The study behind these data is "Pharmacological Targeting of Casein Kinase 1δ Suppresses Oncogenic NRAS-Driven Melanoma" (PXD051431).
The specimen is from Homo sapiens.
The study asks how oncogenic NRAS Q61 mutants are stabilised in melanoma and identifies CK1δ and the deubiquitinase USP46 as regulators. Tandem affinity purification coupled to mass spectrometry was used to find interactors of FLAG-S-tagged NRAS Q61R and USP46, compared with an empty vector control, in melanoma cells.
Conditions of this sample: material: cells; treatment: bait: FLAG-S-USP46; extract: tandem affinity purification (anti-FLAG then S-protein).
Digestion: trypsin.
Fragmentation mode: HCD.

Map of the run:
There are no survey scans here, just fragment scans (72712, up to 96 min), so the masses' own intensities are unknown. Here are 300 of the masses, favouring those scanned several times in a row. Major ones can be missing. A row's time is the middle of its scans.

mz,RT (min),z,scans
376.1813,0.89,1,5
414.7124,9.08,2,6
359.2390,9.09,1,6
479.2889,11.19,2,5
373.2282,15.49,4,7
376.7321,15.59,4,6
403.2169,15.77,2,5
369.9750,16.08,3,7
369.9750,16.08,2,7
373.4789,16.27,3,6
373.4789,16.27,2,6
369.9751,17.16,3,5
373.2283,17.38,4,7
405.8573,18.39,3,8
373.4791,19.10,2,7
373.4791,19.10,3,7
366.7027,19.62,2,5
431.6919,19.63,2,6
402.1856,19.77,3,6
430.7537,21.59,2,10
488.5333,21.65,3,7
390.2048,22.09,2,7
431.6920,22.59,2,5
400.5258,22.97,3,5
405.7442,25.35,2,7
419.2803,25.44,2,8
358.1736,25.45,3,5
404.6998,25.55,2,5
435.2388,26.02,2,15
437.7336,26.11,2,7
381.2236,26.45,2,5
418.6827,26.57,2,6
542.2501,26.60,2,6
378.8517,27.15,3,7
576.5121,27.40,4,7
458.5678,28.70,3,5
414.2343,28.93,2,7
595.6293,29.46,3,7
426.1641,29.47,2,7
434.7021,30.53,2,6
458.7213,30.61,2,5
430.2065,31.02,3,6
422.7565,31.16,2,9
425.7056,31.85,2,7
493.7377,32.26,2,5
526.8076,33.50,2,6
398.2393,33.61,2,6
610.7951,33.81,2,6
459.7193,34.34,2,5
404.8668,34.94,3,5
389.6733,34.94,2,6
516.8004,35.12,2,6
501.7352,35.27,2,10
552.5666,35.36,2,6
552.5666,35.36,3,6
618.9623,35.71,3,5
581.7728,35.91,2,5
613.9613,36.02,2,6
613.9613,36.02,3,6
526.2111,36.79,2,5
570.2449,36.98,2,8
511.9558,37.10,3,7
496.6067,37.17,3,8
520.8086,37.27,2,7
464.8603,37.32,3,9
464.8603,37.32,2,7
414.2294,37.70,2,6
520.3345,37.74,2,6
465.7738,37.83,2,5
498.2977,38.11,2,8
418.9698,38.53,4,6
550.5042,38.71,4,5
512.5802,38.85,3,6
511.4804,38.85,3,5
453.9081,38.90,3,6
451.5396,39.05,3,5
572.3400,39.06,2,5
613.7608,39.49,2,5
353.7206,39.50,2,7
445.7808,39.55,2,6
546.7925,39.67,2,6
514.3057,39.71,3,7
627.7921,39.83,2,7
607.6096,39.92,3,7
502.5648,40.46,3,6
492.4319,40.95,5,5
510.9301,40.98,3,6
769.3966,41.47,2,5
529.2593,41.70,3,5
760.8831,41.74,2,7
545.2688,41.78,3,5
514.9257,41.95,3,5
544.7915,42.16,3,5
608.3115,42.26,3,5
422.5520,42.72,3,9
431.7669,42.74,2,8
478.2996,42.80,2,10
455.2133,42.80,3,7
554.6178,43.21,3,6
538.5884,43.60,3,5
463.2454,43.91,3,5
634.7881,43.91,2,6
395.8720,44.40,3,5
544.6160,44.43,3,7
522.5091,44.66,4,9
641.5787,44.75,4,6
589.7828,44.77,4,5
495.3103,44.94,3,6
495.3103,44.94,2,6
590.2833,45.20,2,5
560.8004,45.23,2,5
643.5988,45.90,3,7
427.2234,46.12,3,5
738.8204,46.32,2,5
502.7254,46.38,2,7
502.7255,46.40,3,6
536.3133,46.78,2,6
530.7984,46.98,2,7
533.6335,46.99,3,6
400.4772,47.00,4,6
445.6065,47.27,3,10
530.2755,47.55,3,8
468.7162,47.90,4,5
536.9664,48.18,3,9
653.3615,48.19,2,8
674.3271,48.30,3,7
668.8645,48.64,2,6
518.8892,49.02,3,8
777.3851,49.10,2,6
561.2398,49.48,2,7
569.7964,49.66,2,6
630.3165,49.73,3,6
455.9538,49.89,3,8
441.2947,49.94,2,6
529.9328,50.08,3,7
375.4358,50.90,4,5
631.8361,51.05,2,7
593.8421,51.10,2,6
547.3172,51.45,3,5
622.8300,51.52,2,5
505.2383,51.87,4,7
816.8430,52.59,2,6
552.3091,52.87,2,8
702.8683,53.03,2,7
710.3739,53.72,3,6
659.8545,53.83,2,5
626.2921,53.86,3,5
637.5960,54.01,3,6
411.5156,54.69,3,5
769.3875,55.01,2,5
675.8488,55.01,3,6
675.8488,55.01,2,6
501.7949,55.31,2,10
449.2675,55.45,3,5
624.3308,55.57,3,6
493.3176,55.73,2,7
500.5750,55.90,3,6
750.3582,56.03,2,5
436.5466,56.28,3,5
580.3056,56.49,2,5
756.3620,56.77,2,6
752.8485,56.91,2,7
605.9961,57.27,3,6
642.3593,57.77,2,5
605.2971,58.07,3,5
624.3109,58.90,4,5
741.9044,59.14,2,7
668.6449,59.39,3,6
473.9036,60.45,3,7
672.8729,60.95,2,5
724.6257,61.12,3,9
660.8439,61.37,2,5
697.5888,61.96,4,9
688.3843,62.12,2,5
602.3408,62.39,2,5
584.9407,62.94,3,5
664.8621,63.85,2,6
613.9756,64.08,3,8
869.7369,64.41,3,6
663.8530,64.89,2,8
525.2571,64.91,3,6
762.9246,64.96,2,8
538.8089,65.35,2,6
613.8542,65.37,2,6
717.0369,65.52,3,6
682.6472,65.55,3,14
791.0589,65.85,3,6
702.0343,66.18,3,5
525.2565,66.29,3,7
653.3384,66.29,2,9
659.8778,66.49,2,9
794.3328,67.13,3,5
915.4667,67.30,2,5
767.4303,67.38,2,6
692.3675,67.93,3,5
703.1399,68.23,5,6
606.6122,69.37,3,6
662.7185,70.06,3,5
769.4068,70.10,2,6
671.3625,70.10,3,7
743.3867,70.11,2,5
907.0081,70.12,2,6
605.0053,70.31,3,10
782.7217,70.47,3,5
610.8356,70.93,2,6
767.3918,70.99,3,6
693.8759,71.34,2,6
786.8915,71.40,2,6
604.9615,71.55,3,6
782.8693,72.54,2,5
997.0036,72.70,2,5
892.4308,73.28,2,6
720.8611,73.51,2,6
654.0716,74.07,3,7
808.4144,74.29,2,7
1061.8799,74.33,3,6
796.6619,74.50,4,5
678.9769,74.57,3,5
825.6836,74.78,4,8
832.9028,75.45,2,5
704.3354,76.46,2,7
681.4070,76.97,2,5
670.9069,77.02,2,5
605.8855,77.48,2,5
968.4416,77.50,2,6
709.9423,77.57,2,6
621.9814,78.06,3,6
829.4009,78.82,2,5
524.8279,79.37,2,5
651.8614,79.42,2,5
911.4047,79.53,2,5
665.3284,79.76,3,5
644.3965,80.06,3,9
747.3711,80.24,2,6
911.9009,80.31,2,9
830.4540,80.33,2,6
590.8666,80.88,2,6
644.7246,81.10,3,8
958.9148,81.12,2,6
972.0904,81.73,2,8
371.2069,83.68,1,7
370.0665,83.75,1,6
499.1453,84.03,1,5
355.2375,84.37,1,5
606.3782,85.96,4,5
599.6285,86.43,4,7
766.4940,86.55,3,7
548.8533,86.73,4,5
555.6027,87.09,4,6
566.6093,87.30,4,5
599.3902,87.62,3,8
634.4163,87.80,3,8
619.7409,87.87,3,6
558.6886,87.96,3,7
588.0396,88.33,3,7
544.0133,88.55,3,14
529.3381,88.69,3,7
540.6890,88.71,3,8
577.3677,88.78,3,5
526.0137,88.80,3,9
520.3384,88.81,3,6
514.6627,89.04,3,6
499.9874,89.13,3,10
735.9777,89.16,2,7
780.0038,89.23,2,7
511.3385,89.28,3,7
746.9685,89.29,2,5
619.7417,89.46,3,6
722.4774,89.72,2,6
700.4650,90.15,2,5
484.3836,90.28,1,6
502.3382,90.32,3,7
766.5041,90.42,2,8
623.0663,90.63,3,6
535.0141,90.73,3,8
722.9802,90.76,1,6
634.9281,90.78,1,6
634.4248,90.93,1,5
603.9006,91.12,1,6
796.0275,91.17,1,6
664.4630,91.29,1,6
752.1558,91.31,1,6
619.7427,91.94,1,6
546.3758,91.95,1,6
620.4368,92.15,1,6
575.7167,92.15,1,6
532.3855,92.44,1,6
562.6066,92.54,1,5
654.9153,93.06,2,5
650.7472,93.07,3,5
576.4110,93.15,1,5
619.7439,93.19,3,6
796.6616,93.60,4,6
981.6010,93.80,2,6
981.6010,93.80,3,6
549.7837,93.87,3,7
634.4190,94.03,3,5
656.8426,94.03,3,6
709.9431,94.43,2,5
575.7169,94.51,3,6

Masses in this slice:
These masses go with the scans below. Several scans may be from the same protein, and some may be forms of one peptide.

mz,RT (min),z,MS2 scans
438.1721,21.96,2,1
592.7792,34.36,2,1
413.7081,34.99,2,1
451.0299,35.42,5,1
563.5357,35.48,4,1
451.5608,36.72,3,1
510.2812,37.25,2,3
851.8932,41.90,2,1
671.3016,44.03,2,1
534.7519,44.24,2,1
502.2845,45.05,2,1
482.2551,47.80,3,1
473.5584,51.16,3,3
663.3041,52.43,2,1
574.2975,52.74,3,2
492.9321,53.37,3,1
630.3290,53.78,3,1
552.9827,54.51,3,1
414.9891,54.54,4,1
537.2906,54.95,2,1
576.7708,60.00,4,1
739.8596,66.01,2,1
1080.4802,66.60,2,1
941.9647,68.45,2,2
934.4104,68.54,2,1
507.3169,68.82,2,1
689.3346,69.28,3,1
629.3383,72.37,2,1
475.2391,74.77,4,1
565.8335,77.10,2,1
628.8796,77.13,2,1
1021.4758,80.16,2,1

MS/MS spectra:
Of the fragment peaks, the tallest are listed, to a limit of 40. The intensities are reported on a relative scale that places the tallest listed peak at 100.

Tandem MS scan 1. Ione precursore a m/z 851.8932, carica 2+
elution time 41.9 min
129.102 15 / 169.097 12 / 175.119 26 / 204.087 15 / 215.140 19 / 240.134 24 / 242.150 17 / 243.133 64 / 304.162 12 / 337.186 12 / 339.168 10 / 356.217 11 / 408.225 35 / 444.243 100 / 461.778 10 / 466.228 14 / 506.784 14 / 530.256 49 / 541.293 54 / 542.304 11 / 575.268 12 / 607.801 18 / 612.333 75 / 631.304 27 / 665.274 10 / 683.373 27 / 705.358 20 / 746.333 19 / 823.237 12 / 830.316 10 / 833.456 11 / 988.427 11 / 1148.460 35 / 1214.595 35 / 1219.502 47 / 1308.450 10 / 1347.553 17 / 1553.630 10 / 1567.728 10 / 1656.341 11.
Marked peaks:
175.119  y1
215.140  a2
243.133  b2
304.162  y2
356.217  b3
530.256  y4
631.304  y5
665.274  y11-18^2+
746.333  y6
988.427  y8
1148.460  y9
1219.502  y10
1347.553  y11
Candidate peptides:
* IELQAC(+57.02)NQDTPEER | 99%

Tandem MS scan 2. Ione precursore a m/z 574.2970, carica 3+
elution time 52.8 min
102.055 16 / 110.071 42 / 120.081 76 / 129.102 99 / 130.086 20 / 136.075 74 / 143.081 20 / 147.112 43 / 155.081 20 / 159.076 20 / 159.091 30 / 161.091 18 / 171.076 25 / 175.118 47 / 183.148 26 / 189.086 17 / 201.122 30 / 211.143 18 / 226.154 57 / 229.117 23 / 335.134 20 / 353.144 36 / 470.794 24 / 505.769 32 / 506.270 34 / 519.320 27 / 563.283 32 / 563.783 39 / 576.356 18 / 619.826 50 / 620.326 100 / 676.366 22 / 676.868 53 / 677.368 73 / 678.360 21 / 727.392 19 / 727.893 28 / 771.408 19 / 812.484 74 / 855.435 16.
Marked peaks:
102.055  imm. E
110.071  imm. H
120.081  imm. F
155.081  a2
175.118  y1
353.144  b4-18
Candidate peptides:
* (-17.03)-QASTLIDRPAPHFER | 50%

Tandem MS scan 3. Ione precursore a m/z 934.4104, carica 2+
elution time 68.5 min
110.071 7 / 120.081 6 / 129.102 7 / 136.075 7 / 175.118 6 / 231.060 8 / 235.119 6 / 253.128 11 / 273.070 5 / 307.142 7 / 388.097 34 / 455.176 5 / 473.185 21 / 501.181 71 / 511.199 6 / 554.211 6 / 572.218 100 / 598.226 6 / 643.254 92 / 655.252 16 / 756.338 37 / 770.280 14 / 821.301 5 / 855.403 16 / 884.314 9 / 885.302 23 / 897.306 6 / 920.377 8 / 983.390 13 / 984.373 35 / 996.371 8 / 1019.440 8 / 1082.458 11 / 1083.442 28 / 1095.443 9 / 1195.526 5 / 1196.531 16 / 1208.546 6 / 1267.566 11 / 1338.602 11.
Marked peaks:
129.102  y1-18
273.070  b2
307.142  y2
388.097  b3
511.199  y4
598.226  y5
655.252  y6
884.314  y8
1195.526  b11-18
1196.531  b11-17
Candidate peptides:
* (+42.01)-DDDTAVLVIDNGSGM(+15.99)C(+57.02)K | 85%

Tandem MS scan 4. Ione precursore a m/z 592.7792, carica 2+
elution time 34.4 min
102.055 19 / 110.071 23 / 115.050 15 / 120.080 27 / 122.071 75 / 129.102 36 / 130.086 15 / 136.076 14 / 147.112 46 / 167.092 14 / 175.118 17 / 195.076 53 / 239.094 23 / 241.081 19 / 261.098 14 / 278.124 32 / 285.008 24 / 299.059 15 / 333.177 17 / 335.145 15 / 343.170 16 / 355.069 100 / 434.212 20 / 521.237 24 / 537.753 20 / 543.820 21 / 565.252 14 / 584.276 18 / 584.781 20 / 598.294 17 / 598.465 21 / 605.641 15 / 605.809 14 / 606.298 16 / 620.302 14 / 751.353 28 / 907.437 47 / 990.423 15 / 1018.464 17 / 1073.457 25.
Marked peaks: nothing assigned
Candidate peptides: none found

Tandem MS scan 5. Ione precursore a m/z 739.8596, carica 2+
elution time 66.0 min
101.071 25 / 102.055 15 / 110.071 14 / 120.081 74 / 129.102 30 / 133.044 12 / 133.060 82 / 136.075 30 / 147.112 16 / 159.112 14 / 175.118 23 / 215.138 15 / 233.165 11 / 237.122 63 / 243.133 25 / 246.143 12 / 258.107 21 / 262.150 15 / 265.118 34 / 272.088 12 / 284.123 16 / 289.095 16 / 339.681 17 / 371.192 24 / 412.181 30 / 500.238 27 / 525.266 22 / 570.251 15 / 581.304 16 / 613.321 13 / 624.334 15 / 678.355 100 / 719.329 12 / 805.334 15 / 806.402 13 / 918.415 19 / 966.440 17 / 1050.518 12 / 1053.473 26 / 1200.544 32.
Marked peaks:
101.071  imm. Q
102.055  imm. E
120.081  imm. F
133.060  y1
215.138  a2
243.133  b2
246.143  y2
371.192  b3
500.238  b4
613.321  b5
719.329  y8
Candidate peptides:
* LEQELFSGGNTGIN | 99%

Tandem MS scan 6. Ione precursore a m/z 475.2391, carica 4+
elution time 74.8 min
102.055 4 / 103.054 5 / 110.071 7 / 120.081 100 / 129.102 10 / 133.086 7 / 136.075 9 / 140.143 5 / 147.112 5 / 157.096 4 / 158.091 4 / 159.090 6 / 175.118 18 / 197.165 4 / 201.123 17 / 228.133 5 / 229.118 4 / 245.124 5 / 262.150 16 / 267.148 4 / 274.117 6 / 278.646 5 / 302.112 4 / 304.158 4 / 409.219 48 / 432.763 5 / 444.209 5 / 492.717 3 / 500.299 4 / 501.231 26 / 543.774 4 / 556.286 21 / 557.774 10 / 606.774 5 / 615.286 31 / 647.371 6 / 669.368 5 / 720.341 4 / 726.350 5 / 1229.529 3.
Marked peaks:
102.055  imm. E
110.071  imm. H
120.081  imm. F
157.096  a2
158.091  y1-17
159.090  imm. W
175.118  y1
201.123  int(LD-28)
228.133  int(NL)
229.118  int(LD)
245.124  y2-17
262.150  y2
278.646  y4^2+
409.219  y3
444.209  b7^2+
492.717  b8-17^2+
501.231  b8^2+
556.286  y4
557.774  b9^2+
606.774  b10-17^2+
615.286  b10^2+
669.368  y5
Candidate peptides:
* SPWHHIENLDLFFSR | 99%

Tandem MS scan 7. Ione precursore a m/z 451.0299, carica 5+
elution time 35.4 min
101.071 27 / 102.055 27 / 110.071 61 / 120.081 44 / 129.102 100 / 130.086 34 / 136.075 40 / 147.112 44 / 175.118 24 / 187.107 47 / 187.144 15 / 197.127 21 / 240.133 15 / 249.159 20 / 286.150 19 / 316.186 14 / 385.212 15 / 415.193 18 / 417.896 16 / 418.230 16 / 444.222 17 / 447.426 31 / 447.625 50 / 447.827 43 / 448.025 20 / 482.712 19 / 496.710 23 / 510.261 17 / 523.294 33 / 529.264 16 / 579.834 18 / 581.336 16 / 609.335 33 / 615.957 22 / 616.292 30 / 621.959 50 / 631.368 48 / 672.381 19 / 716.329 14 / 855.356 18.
Marked peaks:
101.071  imm. Q
102.055  imm. E
110.071  imm. H
120.081  imm. F
129.102  y1-18
130.086  y1-17
147.112  y1
286.150  b2
415.193  b3
447.426  precursor-18^5+
447.625  precursor-17^5+
447.827  precursor-17^5+ isotope
448.025  precursor-17^5+ 2nd isotope
496.710  b8^2+
523.294  y9^2+
579.834  y10^2+
621.959  b16^3+
855.356  b7
Candidate peptides:
* REESTHDHTIERPAFGIQK | 90%

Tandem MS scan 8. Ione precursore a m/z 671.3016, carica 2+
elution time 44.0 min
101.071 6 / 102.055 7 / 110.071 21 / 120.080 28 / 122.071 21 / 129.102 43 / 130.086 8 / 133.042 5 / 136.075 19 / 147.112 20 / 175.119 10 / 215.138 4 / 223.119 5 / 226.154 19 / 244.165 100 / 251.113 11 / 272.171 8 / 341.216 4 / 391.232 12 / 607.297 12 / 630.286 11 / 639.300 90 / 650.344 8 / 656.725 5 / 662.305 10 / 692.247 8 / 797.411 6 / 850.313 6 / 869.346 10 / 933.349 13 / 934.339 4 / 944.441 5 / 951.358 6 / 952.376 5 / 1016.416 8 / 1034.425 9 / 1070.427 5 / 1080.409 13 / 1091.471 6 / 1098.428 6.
Marked peaks:
110.071  imm. H
120.080  imm. F
129.102  y1-18
130.086  y1-17
147.112  y1
226.154  y2-18
244.165  y2
391.232  y3
639.300  precursor-64^2+
650.344  y6
692.247  b5
797.411  y7
850.313  b7
933.349  b8-18
944.441  y8
951.358  b8
1034.425  b9-64
1070.427  a9
1080.409  b9-18
1098.428  b9
Candidate peptides:
* (+27.99)-HTMM(+15.99)FSATFPK | 60%
* (+27.99)-HTM(+15.99)MFSATFPK | 10%
* HT(+27.99)MM(+15.99)FSATFPK | 5%

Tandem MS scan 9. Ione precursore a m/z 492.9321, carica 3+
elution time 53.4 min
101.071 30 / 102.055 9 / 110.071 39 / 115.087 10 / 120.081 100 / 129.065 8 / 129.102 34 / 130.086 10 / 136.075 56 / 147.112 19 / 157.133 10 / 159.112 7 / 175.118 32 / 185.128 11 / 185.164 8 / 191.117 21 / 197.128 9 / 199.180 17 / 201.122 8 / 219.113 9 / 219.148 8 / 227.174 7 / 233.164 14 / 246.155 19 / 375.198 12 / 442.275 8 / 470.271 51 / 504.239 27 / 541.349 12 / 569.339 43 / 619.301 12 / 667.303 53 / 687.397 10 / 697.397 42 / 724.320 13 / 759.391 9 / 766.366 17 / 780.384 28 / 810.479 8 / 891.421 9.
Marked peaks:
101.071  imm. Q
102.055  imm. E
136.075  imm. Y
157.133  int(LA-28)
175.118  y1
185.128  int(LA)
191.117  b3-18^2+
246.155  y2
375.198  y3
442.275  a4
470.271  b4
504.239  y4
569.339  b5
667.303  y5
697.397  b6
780.384  y6
810.479  b7
891.421  y7-17
Candidate peptides:
* RELAVQIYEEAR | 99%

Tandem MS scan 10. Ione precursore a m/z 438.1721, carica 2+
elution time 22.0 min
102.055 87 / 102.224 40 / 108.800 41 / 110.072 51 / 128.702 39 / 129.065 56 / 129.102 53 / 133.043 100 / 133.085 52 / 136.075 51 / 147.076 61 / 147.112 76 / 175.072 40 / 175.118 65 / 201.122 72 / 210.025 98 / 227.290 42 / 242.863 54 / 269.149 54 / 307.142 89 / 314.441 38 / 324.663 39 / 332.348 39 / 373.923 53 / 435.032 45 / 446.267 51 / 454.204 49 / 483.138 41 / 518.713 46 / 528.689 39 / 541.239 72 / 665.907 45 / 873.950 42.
Marked peaks:
129.102  y1-18
133.043  imm. C(cam)
147.076  a2
147.112  y1
175.072  b2
307.142  y2
454.204  y3
541.239  y4
Candidate peptides:
* SSC(+57.02)SFC(+57.02)K | 99%

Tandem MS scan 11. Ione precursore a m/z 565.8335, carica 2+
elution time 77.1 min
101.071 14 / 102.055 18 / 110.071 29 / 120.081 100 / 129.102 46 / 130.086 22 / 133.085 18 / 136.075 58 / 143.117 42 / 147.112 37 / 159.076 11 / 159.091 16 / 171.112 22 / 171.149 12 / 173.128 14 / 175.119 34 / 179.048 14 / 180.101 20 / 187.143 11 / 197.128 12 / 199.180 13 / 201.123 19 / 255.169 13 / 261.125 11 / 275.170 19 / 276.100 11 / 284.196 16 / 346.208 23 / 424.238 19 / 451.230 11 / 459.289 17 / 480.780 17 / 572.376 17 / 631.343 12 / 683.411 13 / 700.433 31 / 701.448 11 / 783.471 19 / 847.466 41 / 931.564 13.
Marked peaks:
101.071  imm. Q
129.102  y1-18
130.086  y1-17
143.117  a2
147.112  y1
171.112  b2
201.123  y2-17
275.170  y3
284.196  b3
346.208  y4
424.238  y8^2+
459.289  y5
480.780  y9^2+
572.376  y6
683.411  y7-17
700.433  y7
783.471  y8-64
847.466  y8
Candidate peptides:
* GLIM(+15.99)QLLAGAK | 99%

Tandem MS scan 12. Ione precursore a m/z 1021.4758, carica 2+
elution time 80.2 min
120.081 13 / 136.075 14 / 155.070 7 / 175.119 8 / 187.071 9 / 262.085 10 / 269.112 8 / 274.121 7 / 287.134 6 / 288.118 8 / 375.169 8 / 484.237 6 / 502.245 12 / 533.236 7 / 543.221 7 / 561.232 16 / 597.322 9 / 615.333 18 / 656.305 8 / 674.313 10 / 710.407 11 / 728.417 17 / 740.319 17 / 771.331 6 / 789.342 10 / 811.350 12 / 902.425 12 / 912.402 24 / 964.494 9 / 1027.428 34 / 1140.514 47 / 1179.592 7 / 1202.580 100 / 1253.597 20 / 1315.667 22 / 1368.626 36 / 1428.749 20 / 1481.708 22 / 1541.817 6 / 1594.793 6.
Marked peaks: nothing assigned
Candidate peptides: not identified

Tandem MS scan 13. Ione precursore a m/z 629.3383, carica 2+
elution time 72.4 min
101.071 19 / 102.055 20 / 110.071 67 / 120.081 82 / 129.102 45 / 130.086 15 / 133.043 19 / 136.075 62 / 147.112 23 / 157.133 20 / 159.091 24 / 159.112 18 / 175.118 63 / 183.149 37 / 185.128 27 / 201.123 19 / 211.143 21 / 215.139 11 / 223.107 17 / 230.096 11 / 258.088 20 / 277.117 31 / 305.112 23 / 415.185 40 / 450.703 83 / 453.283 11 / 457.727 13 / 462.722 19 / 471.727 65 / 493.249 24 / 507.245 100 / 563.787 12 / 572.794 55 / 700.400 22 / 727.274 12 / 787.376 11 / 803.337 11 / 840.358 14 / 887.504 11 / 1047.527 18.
Marked peaks:
110.071  imm. H
120.081  imm. F
133.043  imm. C(cam)
157.133  int(AL-28)
183.149  a2
185.128  int(AL)
201.123  int(VT)
211.143  b2
230.096  int(PC(+57.02)-28)
258.088  int(PC(+57.02))
453.283  y4
462.722  b8-18^2+
471.727  b8^2+
507.245  b9^2+
563.787  b10^2+
572.794  y10^2+
787.376  b7-18
887.504  y8
1047.527  y9
Candidate peptides:
* LPC(+57.02)SFVTHALL | 99%

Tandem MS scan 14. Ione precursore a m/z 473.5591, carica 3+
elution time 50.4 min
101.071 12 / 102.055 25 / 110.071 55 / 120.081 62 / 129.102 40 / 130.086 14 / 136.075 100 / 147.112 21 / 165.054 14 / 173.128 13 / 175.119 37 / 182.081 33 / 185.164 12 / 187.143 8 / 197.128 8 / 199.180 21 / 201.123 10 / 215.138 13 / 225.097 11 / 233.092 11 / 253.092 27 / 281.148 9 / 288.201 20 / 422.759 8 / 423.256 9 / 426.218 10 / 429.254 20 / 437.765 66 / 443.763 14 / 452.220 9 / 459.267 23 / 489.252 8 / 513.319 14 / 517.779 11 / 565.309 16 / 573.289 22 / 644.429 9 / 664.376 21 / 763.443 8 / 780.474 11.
Marked peaks:
110.071  imm. H
120.081  imm. F
136.075  imm. Y
175.119  y1
225.097  a2
253.092  b2
426.218  y3
573.289  y4
Candidate peptides:
* N(+0.98)HPSFYVFNHR | 25%
* TLMFGSYLDDEK | 15%

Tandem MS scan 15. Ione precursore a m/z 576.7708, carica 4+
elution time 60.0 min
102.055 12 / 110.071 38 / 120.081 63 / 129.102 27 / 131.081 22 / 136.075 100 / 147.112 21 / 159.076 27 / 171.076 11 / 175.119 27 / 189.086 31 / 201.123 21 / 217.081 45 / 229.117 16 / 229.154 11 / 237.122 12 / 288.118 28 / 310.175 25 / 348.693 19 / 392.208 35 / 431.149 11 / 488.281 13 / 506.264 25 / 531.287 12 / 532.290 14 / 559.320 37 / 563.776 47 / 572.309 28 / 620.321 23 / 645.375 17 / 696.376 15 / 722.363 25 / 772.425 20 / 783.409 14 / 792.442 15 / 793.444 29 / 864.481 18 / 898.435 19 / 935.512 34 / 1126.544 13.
Marked peaks:
102.055  imm. E
110.071  imm. H
120.081  imm. F
131.081  a2
136.075  imm. Y
159.076  b2
175.119  y1
201.123  int(ID-28)
229.117  int(ID)
348.693  y6^2+
392.208  y7^2+
488.281  y4
506.264  y9^2+
559.320  y5
563.776  y10^2+
620.321  y11^2+
696.376  y6
722.363  y13^2+
783.409  y7
898.435  y8
1126.544  y10
Candidate peptides:
* TGPM(+15.99)GHTYGFIDLDSHAEALR | 99%

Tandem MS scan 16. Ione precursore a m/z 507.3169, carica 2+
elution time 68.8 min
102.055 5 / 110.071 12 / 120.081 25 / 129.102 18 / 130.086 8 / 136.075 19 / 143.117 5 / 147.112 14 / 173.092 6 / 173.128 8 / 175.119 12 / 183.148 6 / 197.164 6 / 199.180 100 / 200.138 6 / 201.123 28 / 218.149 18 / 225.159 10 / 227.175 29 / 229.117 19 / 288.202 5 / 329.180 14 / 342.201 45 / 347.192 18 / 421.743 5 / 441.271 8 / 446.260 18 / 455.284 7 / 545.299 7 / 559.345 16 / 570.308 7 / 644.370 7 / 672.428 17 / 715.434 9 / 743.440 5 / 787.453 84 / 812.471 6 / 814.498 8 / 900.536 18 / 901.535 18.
Marked peaks:
102.055  imm. E
129.102  y1-18
130.086  y1-17
147.112  y1
199.180  a2
200.138  y2-18
201.123  y2-17
218.149  y2
227.175  b2
229.117  int(LD)
329.180  y3-18
342.201  b3
347.192  y3
441.271  int(DLLV)
446.260  y4
455.284  b4
559.345  y5
672.428  y6
787.453  y7
900.536  y8
901.535  y8 isotope
Candidate peptides:
* LLDLLVEAK | 99%

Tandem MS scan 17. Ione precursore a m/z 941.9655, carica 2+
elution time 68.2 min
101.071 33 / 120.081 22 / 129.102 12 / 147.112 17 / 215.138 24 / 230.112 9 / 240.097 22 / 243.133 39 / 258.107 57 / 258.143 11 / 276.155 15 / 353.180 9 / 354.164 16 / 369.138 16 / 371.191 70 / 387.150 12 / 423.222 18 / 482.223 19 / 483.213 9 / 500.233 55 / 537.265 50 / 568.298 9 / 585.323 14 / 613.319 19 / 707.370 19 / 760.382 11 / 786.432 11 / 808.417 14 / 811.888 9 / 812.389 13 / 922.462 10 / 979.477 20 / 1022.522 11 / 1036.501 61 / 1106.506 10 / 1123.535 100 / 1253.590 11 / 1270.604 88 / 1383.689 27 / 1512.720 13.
Compared with scan 5, this peptide measures about 404.21 Da heavier. Recurring here: scan 5's b2, b3, b4 and b5. Shifted by that mass: scan 5's y1 to 537.265 (y4 here), y8 to 1123.535 (y11 here).
Marked peaks:
101.071  imm. Q
120.081  imm. F
129.102  y1-18
147.112  y1
215.138  a2
230.112  int(EQ-28)
240.097  int(EQ-18)
243.133  b2
258.107  int(EQ)
258.143  y2-18
276.155  y2
353.180  b3-18
354.164  b3-17
369.138  int(EQE-18)
371.191  b3
387.150  int(EQE)
423.222  y3
482.223  b4-18
500.233  b4
537.265  y4
585.323  a5
613.319  b5
707.370  y6
760.382  b6
808.417  y7
811.888  y15-18^2+
812.389  y15-17^2+
922.462  y8
979.477  y9
1036.501  y10
1106.506  y11-17
1123.535  y11
1270.604  y12
1383.689  y13
1512.720  y14
Candidate peptides:
* LEQELFSGGNTGINFEK | 99%

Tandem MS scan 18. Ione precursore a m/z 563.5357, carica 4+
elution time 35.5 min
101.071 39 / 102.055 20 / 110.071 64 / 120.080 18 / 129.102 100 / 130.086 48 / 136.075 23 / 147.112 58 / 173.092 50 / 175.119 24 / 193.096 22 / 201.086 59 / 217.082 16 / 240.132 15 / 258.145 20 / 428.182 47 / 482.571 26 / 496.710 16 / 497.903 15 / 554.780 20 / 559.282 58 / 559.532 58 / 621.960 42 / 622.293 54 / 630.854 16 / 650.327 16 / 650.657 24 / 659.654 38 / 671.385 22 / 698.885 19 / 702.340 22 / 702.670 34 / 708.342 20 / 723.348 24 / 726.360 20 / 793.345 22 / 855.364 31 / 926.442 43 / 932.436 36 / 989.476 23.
Same neutral mass as scan 7, in a different charge state and at about the same time. The peaks in common include that scan's b7, b8^2+, b16^3+ and y1.
Marked peaks:
101.071  imm. Q
102.055  imm. E
110.071  imm. H
120.080  imm. F
129.102  y1-18
130.086  y1-17
147.112  y1
217.082  int(ES)
258.145  y2-17
428.182  b7^2+
496.710  b8^2+
497.903  b12^3+
559.282  precursor-17^4+
559.532  precursor-17^4+ isotope
621.960  b16^3+
622.293  b16^3+ isotope
659.654  b17^3+
698.885  y12^2+
702.340  b18^3+
702.670  b18^3+ isotope
855.364  b7
932.436  b16^2+
Candidate peptides:
* REESTHDHTIERPAFGIQK | 90%

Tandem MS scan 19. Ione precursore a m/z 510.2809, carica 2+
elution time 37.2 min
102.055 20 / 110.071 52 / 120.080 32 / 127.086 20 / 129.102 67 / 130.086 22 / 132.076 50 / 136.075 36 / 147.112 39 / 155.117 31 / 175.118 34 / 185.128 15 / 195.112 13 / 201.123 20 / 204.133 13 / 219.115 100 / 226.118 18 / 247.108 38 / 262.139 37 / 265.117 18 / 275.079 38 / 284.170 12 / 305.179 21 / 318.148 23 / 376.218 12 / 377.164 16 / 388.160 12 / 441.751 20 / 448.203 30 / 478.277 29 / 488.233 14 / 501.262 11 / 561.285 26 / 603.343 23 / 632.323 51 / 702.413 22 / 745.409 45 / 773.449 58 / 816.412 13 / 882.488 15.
Marked peaks:
129.102  y1-18
130.086  y1-17
147.112  y1
204.133  y2
219.115  a2
247.108  b2
305.179  y3
318.148  b3
376.218  y4
478.277  precursor-64^2+
603.343  y6
702.413  y7
773.449  y8
Candidate peptides:
* M(+15.99)VAVNLATGK | 99%

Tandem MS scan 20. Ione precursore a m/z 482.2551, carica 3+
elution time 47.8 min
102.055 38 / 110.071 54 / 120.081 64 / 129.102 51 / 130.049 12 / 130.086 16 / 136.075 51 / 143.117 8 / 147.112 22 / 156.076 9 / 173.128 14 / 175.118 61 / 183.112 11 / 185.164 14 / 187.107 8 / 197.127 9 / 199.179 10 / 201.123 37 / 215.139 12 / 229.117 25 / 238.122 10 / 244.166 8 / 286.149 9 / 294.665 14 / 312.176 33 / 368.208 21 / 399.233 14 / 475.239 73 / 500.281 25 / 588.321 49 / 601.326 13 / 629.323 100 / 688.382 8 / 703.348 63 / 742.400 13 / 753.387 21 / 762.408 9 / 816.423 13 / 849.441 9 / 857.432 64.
Marked peaks:
102.055  imm. E
110.071  imm. H
136.075  imm. Y
175.118  y1
197.127  int(LT-18)
201.123  int(LD-28)
215.139  int(LT)
229.117  int(LD)
238.122  y3^2+
286.149  b2
294.665  y4^2+
312.176  y2
399.233  b3
475.239  y3
500.281  b4
588.321  y4
601.326  a5
629.323  b5
703.348  y5
742.400  b6
857.432  b7
Candidate peptides:
* RELTELDIYHR | 99%

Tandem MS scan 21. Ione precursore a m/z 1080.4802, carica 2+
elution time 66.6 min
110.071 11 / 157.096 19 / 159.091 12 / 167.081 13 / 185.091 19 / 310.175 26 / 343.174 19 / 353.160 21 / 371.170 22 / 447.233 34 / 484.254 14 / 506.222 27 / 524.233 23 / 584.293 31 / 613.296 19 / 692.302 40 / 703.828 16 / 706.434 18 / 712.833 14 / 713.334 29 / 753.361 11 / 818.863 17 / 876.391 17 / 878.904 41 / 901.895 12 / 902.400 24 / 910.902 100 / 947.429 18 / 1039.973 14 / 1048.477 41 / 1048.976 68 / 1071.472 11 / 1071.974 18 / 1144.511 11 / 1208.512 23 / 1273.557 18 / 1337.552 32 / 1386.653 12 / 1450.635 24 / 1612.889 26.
Marked peaks:
110.071  imm. H
157.096  int(PS-28)
159.091  imm. W
167.081  int(PS-18)
185.091  int(PS)
310.175  y2
353.160  int(PSW-18)
371.170  int(PSW)
447.233  y3
484.254  int(PSWL)
506.222  b5-18
524.233  b5
584.293  y4
613.296  int(PSWLE)
692.302  b6-18
713.334  y5
818.863  y12^2+
876.391  y6
878.904  y14-64^2+
901.895  y14-18^2+
902.400  y14-18^2+ isotope
910.902  y14^2+
947.429  y7
1048.477  b9-18
1071.472  precursor-18^2+
1071.974  precursor-18^2+ isotope
1144.511  y9-64
1208.512  y9
1273.557  y10-64
1337.552  y10
1450.635  y11
Candidate peptides:
* (-17.03)-QEVPSWLENM(+15.99)AYEHHYK | 99%

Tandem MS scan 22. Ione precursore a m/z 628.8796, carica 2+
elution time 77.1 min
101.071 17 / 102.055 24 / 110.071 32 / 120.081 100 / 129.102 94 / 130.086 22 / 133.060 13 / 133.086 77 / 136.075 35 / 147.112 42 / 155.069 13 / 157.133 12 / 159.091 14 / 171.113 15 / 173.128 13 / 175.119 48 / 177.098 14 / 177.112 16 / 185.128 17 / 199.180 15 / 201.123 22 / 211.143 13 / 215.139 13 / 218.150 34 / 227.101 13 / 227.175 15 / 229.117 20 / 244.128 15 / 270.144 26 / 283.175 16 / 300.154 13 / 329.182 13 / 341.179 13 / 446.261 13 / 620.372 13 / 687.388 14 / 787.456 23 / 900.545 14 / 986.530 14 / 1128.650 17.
Compared with scan 16, this peptide measures about 243.13 Da heavier. Recurring here: scan 16's y1, y2, y4, y7 and y8.
Marked peaks:
102.055  imm. E
129.102  y1-18
130.086  y1-17
147.112  y1
201.123  y2-17
218.150  y2
227.101  b2-17
244.128  b2
300.154  int(VEA)
329.182  y3-18
446.261  y4
787.456  y7
900.545  y8
1128.650  y10
Candidate peptides:
* KDLLDLLVEAK | 99%

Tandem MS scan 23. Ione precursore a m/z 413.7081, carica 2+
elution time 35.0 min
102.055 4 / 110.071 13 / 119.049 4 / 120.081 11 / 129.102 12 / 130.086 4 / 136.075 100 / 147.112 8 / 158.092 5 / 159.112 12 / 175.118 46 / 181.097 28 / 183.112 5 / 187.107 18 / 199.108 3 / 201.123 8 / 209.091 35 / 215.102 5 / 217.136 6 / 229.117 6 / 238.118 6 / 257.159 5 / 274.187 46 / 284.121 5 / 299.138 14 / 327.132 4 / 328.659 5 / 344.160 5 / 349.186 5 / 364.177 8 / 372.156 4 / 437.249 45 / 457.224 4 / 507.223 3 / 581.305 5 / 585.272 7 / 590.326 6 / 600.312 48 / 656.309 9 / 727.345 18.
Marked peaks:
110.071  imm. H
158.092  y1-17
175.118  y1
328.659  y6^2+
364.177  y7^2+
585.272  y5
656.309  y6
727.345  y7
Candidate peptides:
* VAAGHTDR | 90%

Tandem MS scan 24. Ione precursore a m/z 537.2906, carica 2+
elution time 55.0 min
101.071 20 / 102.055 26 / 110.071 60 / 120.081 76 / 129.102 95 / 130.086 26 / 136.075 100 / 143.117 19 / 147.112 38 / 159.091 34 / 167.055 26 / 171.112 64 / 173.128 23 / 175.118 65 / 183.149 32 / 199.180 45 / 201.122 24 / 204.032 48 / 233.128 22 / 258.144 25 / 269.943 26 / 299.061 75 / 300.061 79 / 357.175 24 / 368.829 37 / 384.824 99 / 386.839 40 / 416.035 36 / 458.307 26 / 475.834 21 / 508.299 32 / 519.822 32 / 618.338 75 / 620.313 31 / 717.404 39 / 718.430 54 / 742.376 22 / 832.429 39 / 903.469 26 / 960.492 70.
Marked peaks:
143.117  a2
171.112  b2
175.118  y1
357.175  b4
458.307  y4
618.338  y5
717.404  y6
832.429  y7
903.469  y8
960.492  y9
Candidate peptides:
* LGADVC(+57.02)AVLR | 99%

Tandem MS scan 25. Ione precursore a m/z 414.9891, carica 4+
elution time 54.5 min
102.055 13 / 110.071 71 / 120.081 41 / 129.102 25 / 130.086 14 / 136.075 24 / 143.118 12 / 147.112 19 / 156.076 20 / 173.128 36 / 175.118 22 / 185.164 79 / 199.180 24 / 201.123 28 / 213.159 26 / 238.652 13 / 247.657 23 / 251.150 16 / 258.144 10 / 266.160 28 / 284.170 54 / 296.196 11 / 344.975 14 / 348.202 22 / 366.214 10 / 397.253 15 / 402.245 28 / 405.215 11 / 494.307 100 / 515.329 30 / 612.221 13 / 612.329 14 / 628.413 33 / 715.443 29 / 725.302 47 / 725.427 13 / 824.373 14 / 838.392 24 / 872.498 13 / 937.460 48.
Marked peaks:
102.055  imm. E
110.071  imm. H
129.102  y1-18
130.086  y1-17
147.112  y1
173.128  int(IS-28)
185.164  a2
201.123  int(IS)
213.159  b2
247.657  y4^2+
251.150  int(LH)
266.160  y2-18
284.170  y2
348.202  int(PLH)
397.253  y3
494.307  y4
937.460  b8
Candidate peptides:
* LVISHEEELIPLHK | 90%

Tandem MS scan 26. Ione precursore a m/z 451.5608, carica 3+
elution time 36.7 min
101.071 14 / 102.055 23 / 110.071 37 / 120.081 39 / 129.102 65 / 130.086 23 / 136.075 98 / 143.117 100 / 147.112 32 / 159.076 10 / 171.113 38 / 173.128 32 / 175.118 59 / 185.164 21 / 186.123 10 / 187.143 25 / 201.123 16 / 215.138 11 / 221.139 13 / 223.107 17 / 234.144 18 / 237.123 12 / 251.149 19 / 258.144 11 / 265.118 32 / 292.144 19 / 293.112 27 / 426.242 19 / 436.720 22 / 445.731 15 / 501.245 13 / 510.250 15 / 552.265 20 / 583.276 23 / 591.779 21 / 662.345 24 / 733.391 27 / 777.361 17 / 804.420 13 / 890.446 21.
Marked peaks:
102.055  imm. E
136.075  imm. Y
143.117  a2
171.113  b2
175.118  y1
258.144  int(EK)
265.118  int(YE-28)
293.112  int(YE)
436.720  y7-18^2+
445.731  y7^2+
501.245  y8-18^2+
510.250  y8^2+
583.276  y9-17^2+
591.779  y9^2+
662.345  y5
777.361  y6
890.446  y7
Candidate peptides:
* AVYELDTEKER | 99%

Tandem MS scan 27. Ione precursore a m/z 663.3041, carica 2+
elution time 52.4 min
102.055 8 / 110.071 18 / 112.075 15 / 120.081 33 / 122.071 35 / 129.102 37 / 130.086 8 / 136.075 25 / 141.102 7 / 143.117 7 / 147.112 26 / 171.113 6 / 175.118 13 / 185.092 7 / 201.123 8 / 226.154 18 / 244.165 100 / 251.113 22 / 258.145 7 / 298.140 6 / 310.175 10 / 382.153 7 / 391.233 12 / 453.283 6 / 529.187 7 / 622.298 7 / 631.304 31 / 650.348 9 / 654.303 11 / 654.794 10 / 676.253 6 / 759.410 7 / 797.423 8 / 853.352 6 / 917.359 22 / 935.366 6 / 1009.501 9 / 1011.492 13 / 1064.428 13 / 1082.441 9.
Marked peaks:
110.071  imm. H
120.081  imm. F
129.102  y1-18
130.086  y1-17
147.112  y1
226.154  y2-18
244.165  y2
382.153  b6^2+
391.233  y3
529.187  b4
650.348  y6
654.303  precursor-18^2+
654.794  precursor-17^2+
676.253  b5
797.423  y7
917.359  b8-18
935.366  b8
1064.428  b9-18
1082.441  b9
Candidate peptides:
* (+27.99)-HTMMFSATFPK | 60%
* HT(+27.99)MMFSATFPK | 5%

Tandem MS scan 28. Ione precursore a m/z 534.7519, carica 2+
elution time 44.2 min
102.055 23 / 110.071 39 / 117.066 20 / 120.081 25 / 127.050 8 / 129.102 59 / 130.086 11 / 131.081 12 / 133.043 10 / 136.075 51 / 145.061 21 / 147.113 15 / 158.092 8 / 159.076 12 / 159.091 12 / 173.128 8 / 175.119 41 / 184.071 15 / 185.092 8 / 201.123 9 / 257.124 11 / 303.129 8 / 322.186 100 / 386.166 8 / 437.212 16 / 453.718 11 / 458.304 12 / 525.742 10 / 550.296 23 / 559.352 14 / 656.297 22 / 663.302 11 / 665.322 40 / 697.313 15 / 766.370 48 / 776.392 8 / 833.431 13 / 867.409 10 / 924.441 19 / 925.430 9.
Marked peaks:
117.066  a2
120.081  imm. F
127.050  b2-18
131.081  int(GT-28)
145.061  b2
158.092  y1-17
159.076  int(GT)
175.119  y1
184.071  b3-18
303.129  b4
322.186  y2
386.166  b5-18
437.212  y3
453.718  y8-18^2+
525.742  precursor-18^2+
550.296  y4
665.322  y5
766.370  y6
867.409  y7
924.441  y8
Candidate peptides:
* GSGTTDLDFR | 99%

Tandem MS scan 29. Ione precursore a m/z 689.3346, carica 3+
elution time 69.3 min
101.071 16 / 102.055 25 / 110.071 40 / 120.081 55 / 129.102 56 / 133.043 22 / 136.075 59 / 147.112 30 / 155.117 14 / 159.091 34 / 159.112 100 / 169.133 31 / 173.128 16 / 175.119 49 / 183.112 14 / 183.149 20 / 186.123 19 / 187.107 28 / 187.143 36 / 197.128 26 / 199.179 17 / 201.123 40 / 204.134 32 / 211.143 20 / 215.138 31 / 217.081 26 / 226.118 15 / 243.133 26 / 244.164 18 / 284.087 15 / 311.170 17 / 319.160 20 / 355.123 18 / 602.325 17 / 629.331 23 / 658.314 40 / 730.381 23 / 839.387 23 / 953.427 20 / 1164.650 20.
Marked peaks:
101.071  imm. Q
102.055  imm. E
133.043  imm. C(cam)
136.075  imm. Y
159.091  imm. W
175.119  y1
183.149  a2
211.143  b2
602.325  y5
629.331  b6
730.381  y6
Candidate peptides:
* IPM(+15.99)SALPYC(+57.02)TWQEVQAR | 90%

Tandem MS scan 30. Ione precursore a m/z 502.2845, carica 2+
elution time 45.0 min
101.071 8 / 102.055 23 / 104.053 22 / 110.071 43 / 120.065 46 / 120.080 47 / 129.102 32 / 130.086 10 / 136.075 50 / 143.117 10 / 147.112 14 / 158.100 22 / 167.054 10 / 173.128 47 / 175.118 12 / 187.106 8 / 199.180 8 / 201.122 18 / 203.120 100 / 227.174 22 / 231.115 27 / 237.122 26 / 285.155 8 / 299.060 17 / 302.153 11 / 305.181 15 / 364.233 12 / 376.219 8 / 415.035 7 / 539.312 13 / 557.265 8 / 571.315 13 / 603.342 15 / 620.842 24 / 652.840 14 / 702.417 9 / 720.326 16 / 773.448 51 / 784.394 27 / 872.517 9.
Compared with scan 19, the neutral mass is about 15.99 Da lighter. The peaks in common include scan 19's y1, y3, y4, y6, y7 and y8. Shifted by that mass: scan 19's b2 to 231.115, b3 to 302.153.
Marked peaks:
104.053  imm. M
129.102  y1-18
130.086  y1-17
147.112  y1
187.106  y2-17
203.120  a2
231.115  b2
285.155  int(AVN)
302.153  b3
305.181  y3
376.219  y4
603.342  y6
702.417  y7
773.448  y8
872.517  y9
Candidate peptides:
* MVAVNLATGK | 99%

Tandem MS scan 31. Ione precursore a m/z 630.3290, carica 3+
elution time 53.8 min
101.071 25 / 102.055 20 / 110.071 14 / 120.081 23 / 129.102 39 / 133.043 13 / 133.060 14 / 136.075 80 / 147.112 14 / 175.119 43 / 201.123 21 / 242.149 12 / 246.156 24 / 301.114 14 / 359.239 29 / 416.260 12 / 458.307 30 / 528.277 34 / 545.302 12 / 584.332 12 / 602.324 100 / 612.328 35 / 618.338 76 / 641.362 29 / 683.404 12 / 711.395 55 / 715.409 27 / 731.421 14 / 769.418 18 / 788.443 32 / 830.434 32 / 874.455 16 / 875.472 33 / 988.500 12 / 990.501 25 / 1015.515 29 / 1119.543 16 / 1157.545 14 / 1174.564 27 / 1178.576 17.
Marked peaks:
101.071  imm. Q
120.081  b2-17^2+
133.043  imm. C(cam)
136.075  imm. Y
175.119  y1
242.149  int(QI)
301.114  int(GGAD)
416.260  y3
528.277  y4-17
545.302  y4
584.332  a5
602.324  y5
612.328  b5
683.404  a6
711.395  b6
715.409  y6
830.434  y7
874.455  b7
988.500  b9
1015.515  y10
1157.545  b11-17
1174.564  b11
1178.576  y11
Candidate peptides:
* VRPC(+57.02)VVYGGADIGQ(+0.98)QIR | 90%
* VRPC(+57.02)VVYGGADIGQQ(+0.98)IR | 5%

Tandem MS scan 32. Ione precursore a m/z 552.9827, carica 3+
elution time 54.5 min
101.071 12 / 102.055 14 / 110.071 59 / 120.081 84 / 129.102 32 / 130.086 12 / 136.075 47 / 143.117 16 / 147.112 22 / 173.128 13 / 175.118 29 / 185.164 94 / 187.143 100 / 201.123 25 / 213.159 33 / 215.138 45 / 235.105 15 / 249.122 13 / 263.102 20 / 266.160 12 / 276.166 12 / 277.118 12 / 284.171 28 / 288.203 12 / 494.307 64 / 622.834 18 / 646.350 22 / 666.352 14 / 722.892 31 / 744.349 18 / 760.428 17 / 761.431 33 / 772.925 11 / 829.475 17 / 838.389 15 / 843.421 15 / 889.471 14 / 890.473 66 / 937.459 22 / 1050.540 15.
Same neutral mass as scan 25, in a different charge state and at about the same time. Shared peaks include that scan's b2, b8, y1, y2 and y4.
Marked peaks:
102.055  imm. E
110.071  imm. H
129.102  y1-18
130.086  y1-17
147.112  y1
185.164  a2
213.159  b2
266.160  y2-18
284.171  y2
494.307  y4
622.834  y10^2+
666.352  y11^2+
722.892  y12^2+
937.459  b8
1050.540  b9
Candidate peptides:
* LVISHEEELIPLHK | 99%

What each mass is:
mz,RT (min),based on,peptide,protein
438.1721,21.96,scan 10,SSC(+57.02)SFC(+57.02)K,RBM6
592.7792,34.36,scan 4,unassigned,-
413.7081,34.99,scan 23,VAAGHTDR,GRIPAP1
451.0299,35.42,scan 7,REESTHDHTIERPAFGIQK,RBM6
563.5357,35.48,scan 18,REESTHDHTIERPAFGIQK,RBM6
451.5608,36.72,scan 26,AVYELDTEKER,RNF113A
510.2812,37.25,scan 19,M(+15.99)VAVNLATGK,RBM6
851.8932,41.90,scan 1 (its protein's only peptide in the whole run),IELQAC(+57.02)NQDTPEER,INSR (rests on one peptide)
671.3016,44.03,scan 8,(+27.99)-HTMM(+15.99)FSATFPK (uncertain),"DDX3X (or a close relative), if the peptide is right"
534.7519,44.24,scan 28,GSGTTDLDFR,RBM6
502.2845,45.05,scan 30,MVAVNLATGK,RBM6
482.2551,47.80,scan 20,RELTELDIYHR,ATG9A
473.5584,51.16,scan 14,N(+0.98)HPSFYVFNHR (only a guess),"MMGT1, if the peptide is right"
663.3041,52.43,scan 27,(+27.99)-HTMMFSATFPK (uncertain),"DDX3X (or a close relative), if the peptide is right"
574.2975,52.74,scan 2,(-17.03)-QASTLIDRPAPHFER (uncertain),"EPB41L2, if the peptide is right"
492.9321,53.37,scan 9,RELAVQIYEEAR,DDX3X (or a close relative)
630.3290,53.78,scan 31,VRPC(+57.02)VVYGGADIGQ(+0.98)QIR (site uncertain),DDX3X (or a close relative)
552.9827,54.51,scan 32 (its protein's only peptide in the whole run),LVISHEEELIPLHK,CHD1 (rests on one peptide)
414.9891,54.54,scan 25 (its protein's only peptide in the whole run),LVISHEEELIPLHK,CHD1 (rests on one peptide)
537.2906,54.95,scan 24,LGADVC(+57.02)AVLR,PMVK
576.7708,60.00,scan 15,TGPM(+15.99)GHTYGFIDLDSHAEALR,RBM6
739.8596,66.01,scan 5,LEQELFSGGNTGIN,DDX3X (or a close relative)
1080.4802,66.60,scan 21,(-17.03)-QEVPSWLENM(+15.99)AYEHHYK,DDX3X (or a close relative)
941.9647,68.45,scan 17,LEQELFSGGNTGINFEK,DDX3X (or a close relative)
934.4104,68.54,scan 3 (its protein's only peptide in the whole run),(+42.01)-DDDTAVLVIDNGSGM(+15.99)C(+57.02)K,POTEE (or a close relative) (rests on one peptide)
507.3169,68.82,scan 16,LLDLLVEAK,DDX3X (or a close relative)
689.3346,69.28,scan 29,IPM(+15.99)SALPYC(+57.02)TWQEVQAR,ATG9A
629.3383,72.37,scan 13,LPC(+57.02)SFVTHALL,EPB41L2 (or a close relative)
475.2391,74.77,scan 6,SPWHHIENLDLFFSR,ATG9A
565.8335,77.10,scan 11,GLIM(+15.99)QLLAGAK,SEC61A1 (or a close relative)
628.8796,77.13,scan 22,KDLLDLLVEAK,DDX3X (or a close relative)
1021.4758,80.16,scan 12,unassigned,-

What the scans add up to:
- Scans 5, 9, 16, 17, 21, 22 and 31: 7 peptides of ATP-dependent RNA helicase DDX3X (DDX3X, O00571). These scans cover residues 146-162, 276-287, 295-311 and 554-581 of its 662 residues. Each could also come from a close relative. Scans 8 and 27 may belong here too.
- Scans 6, 20 and 29: 3 peptides of Autophagy-related protein 9A (ATG9A, Q7Z3C6). These scans cover residues 35-49, 170-186 and 201-211 of its 839 residues.
- Scans 7, 10, 15, 18, 19, 28 and 30: 5 peptides of RNA-binding protein 6 (RBM6, P78332). These scans cover residues 239-248, 313-331, 554-560, 694-714 and 732-741 of its 1123 residues.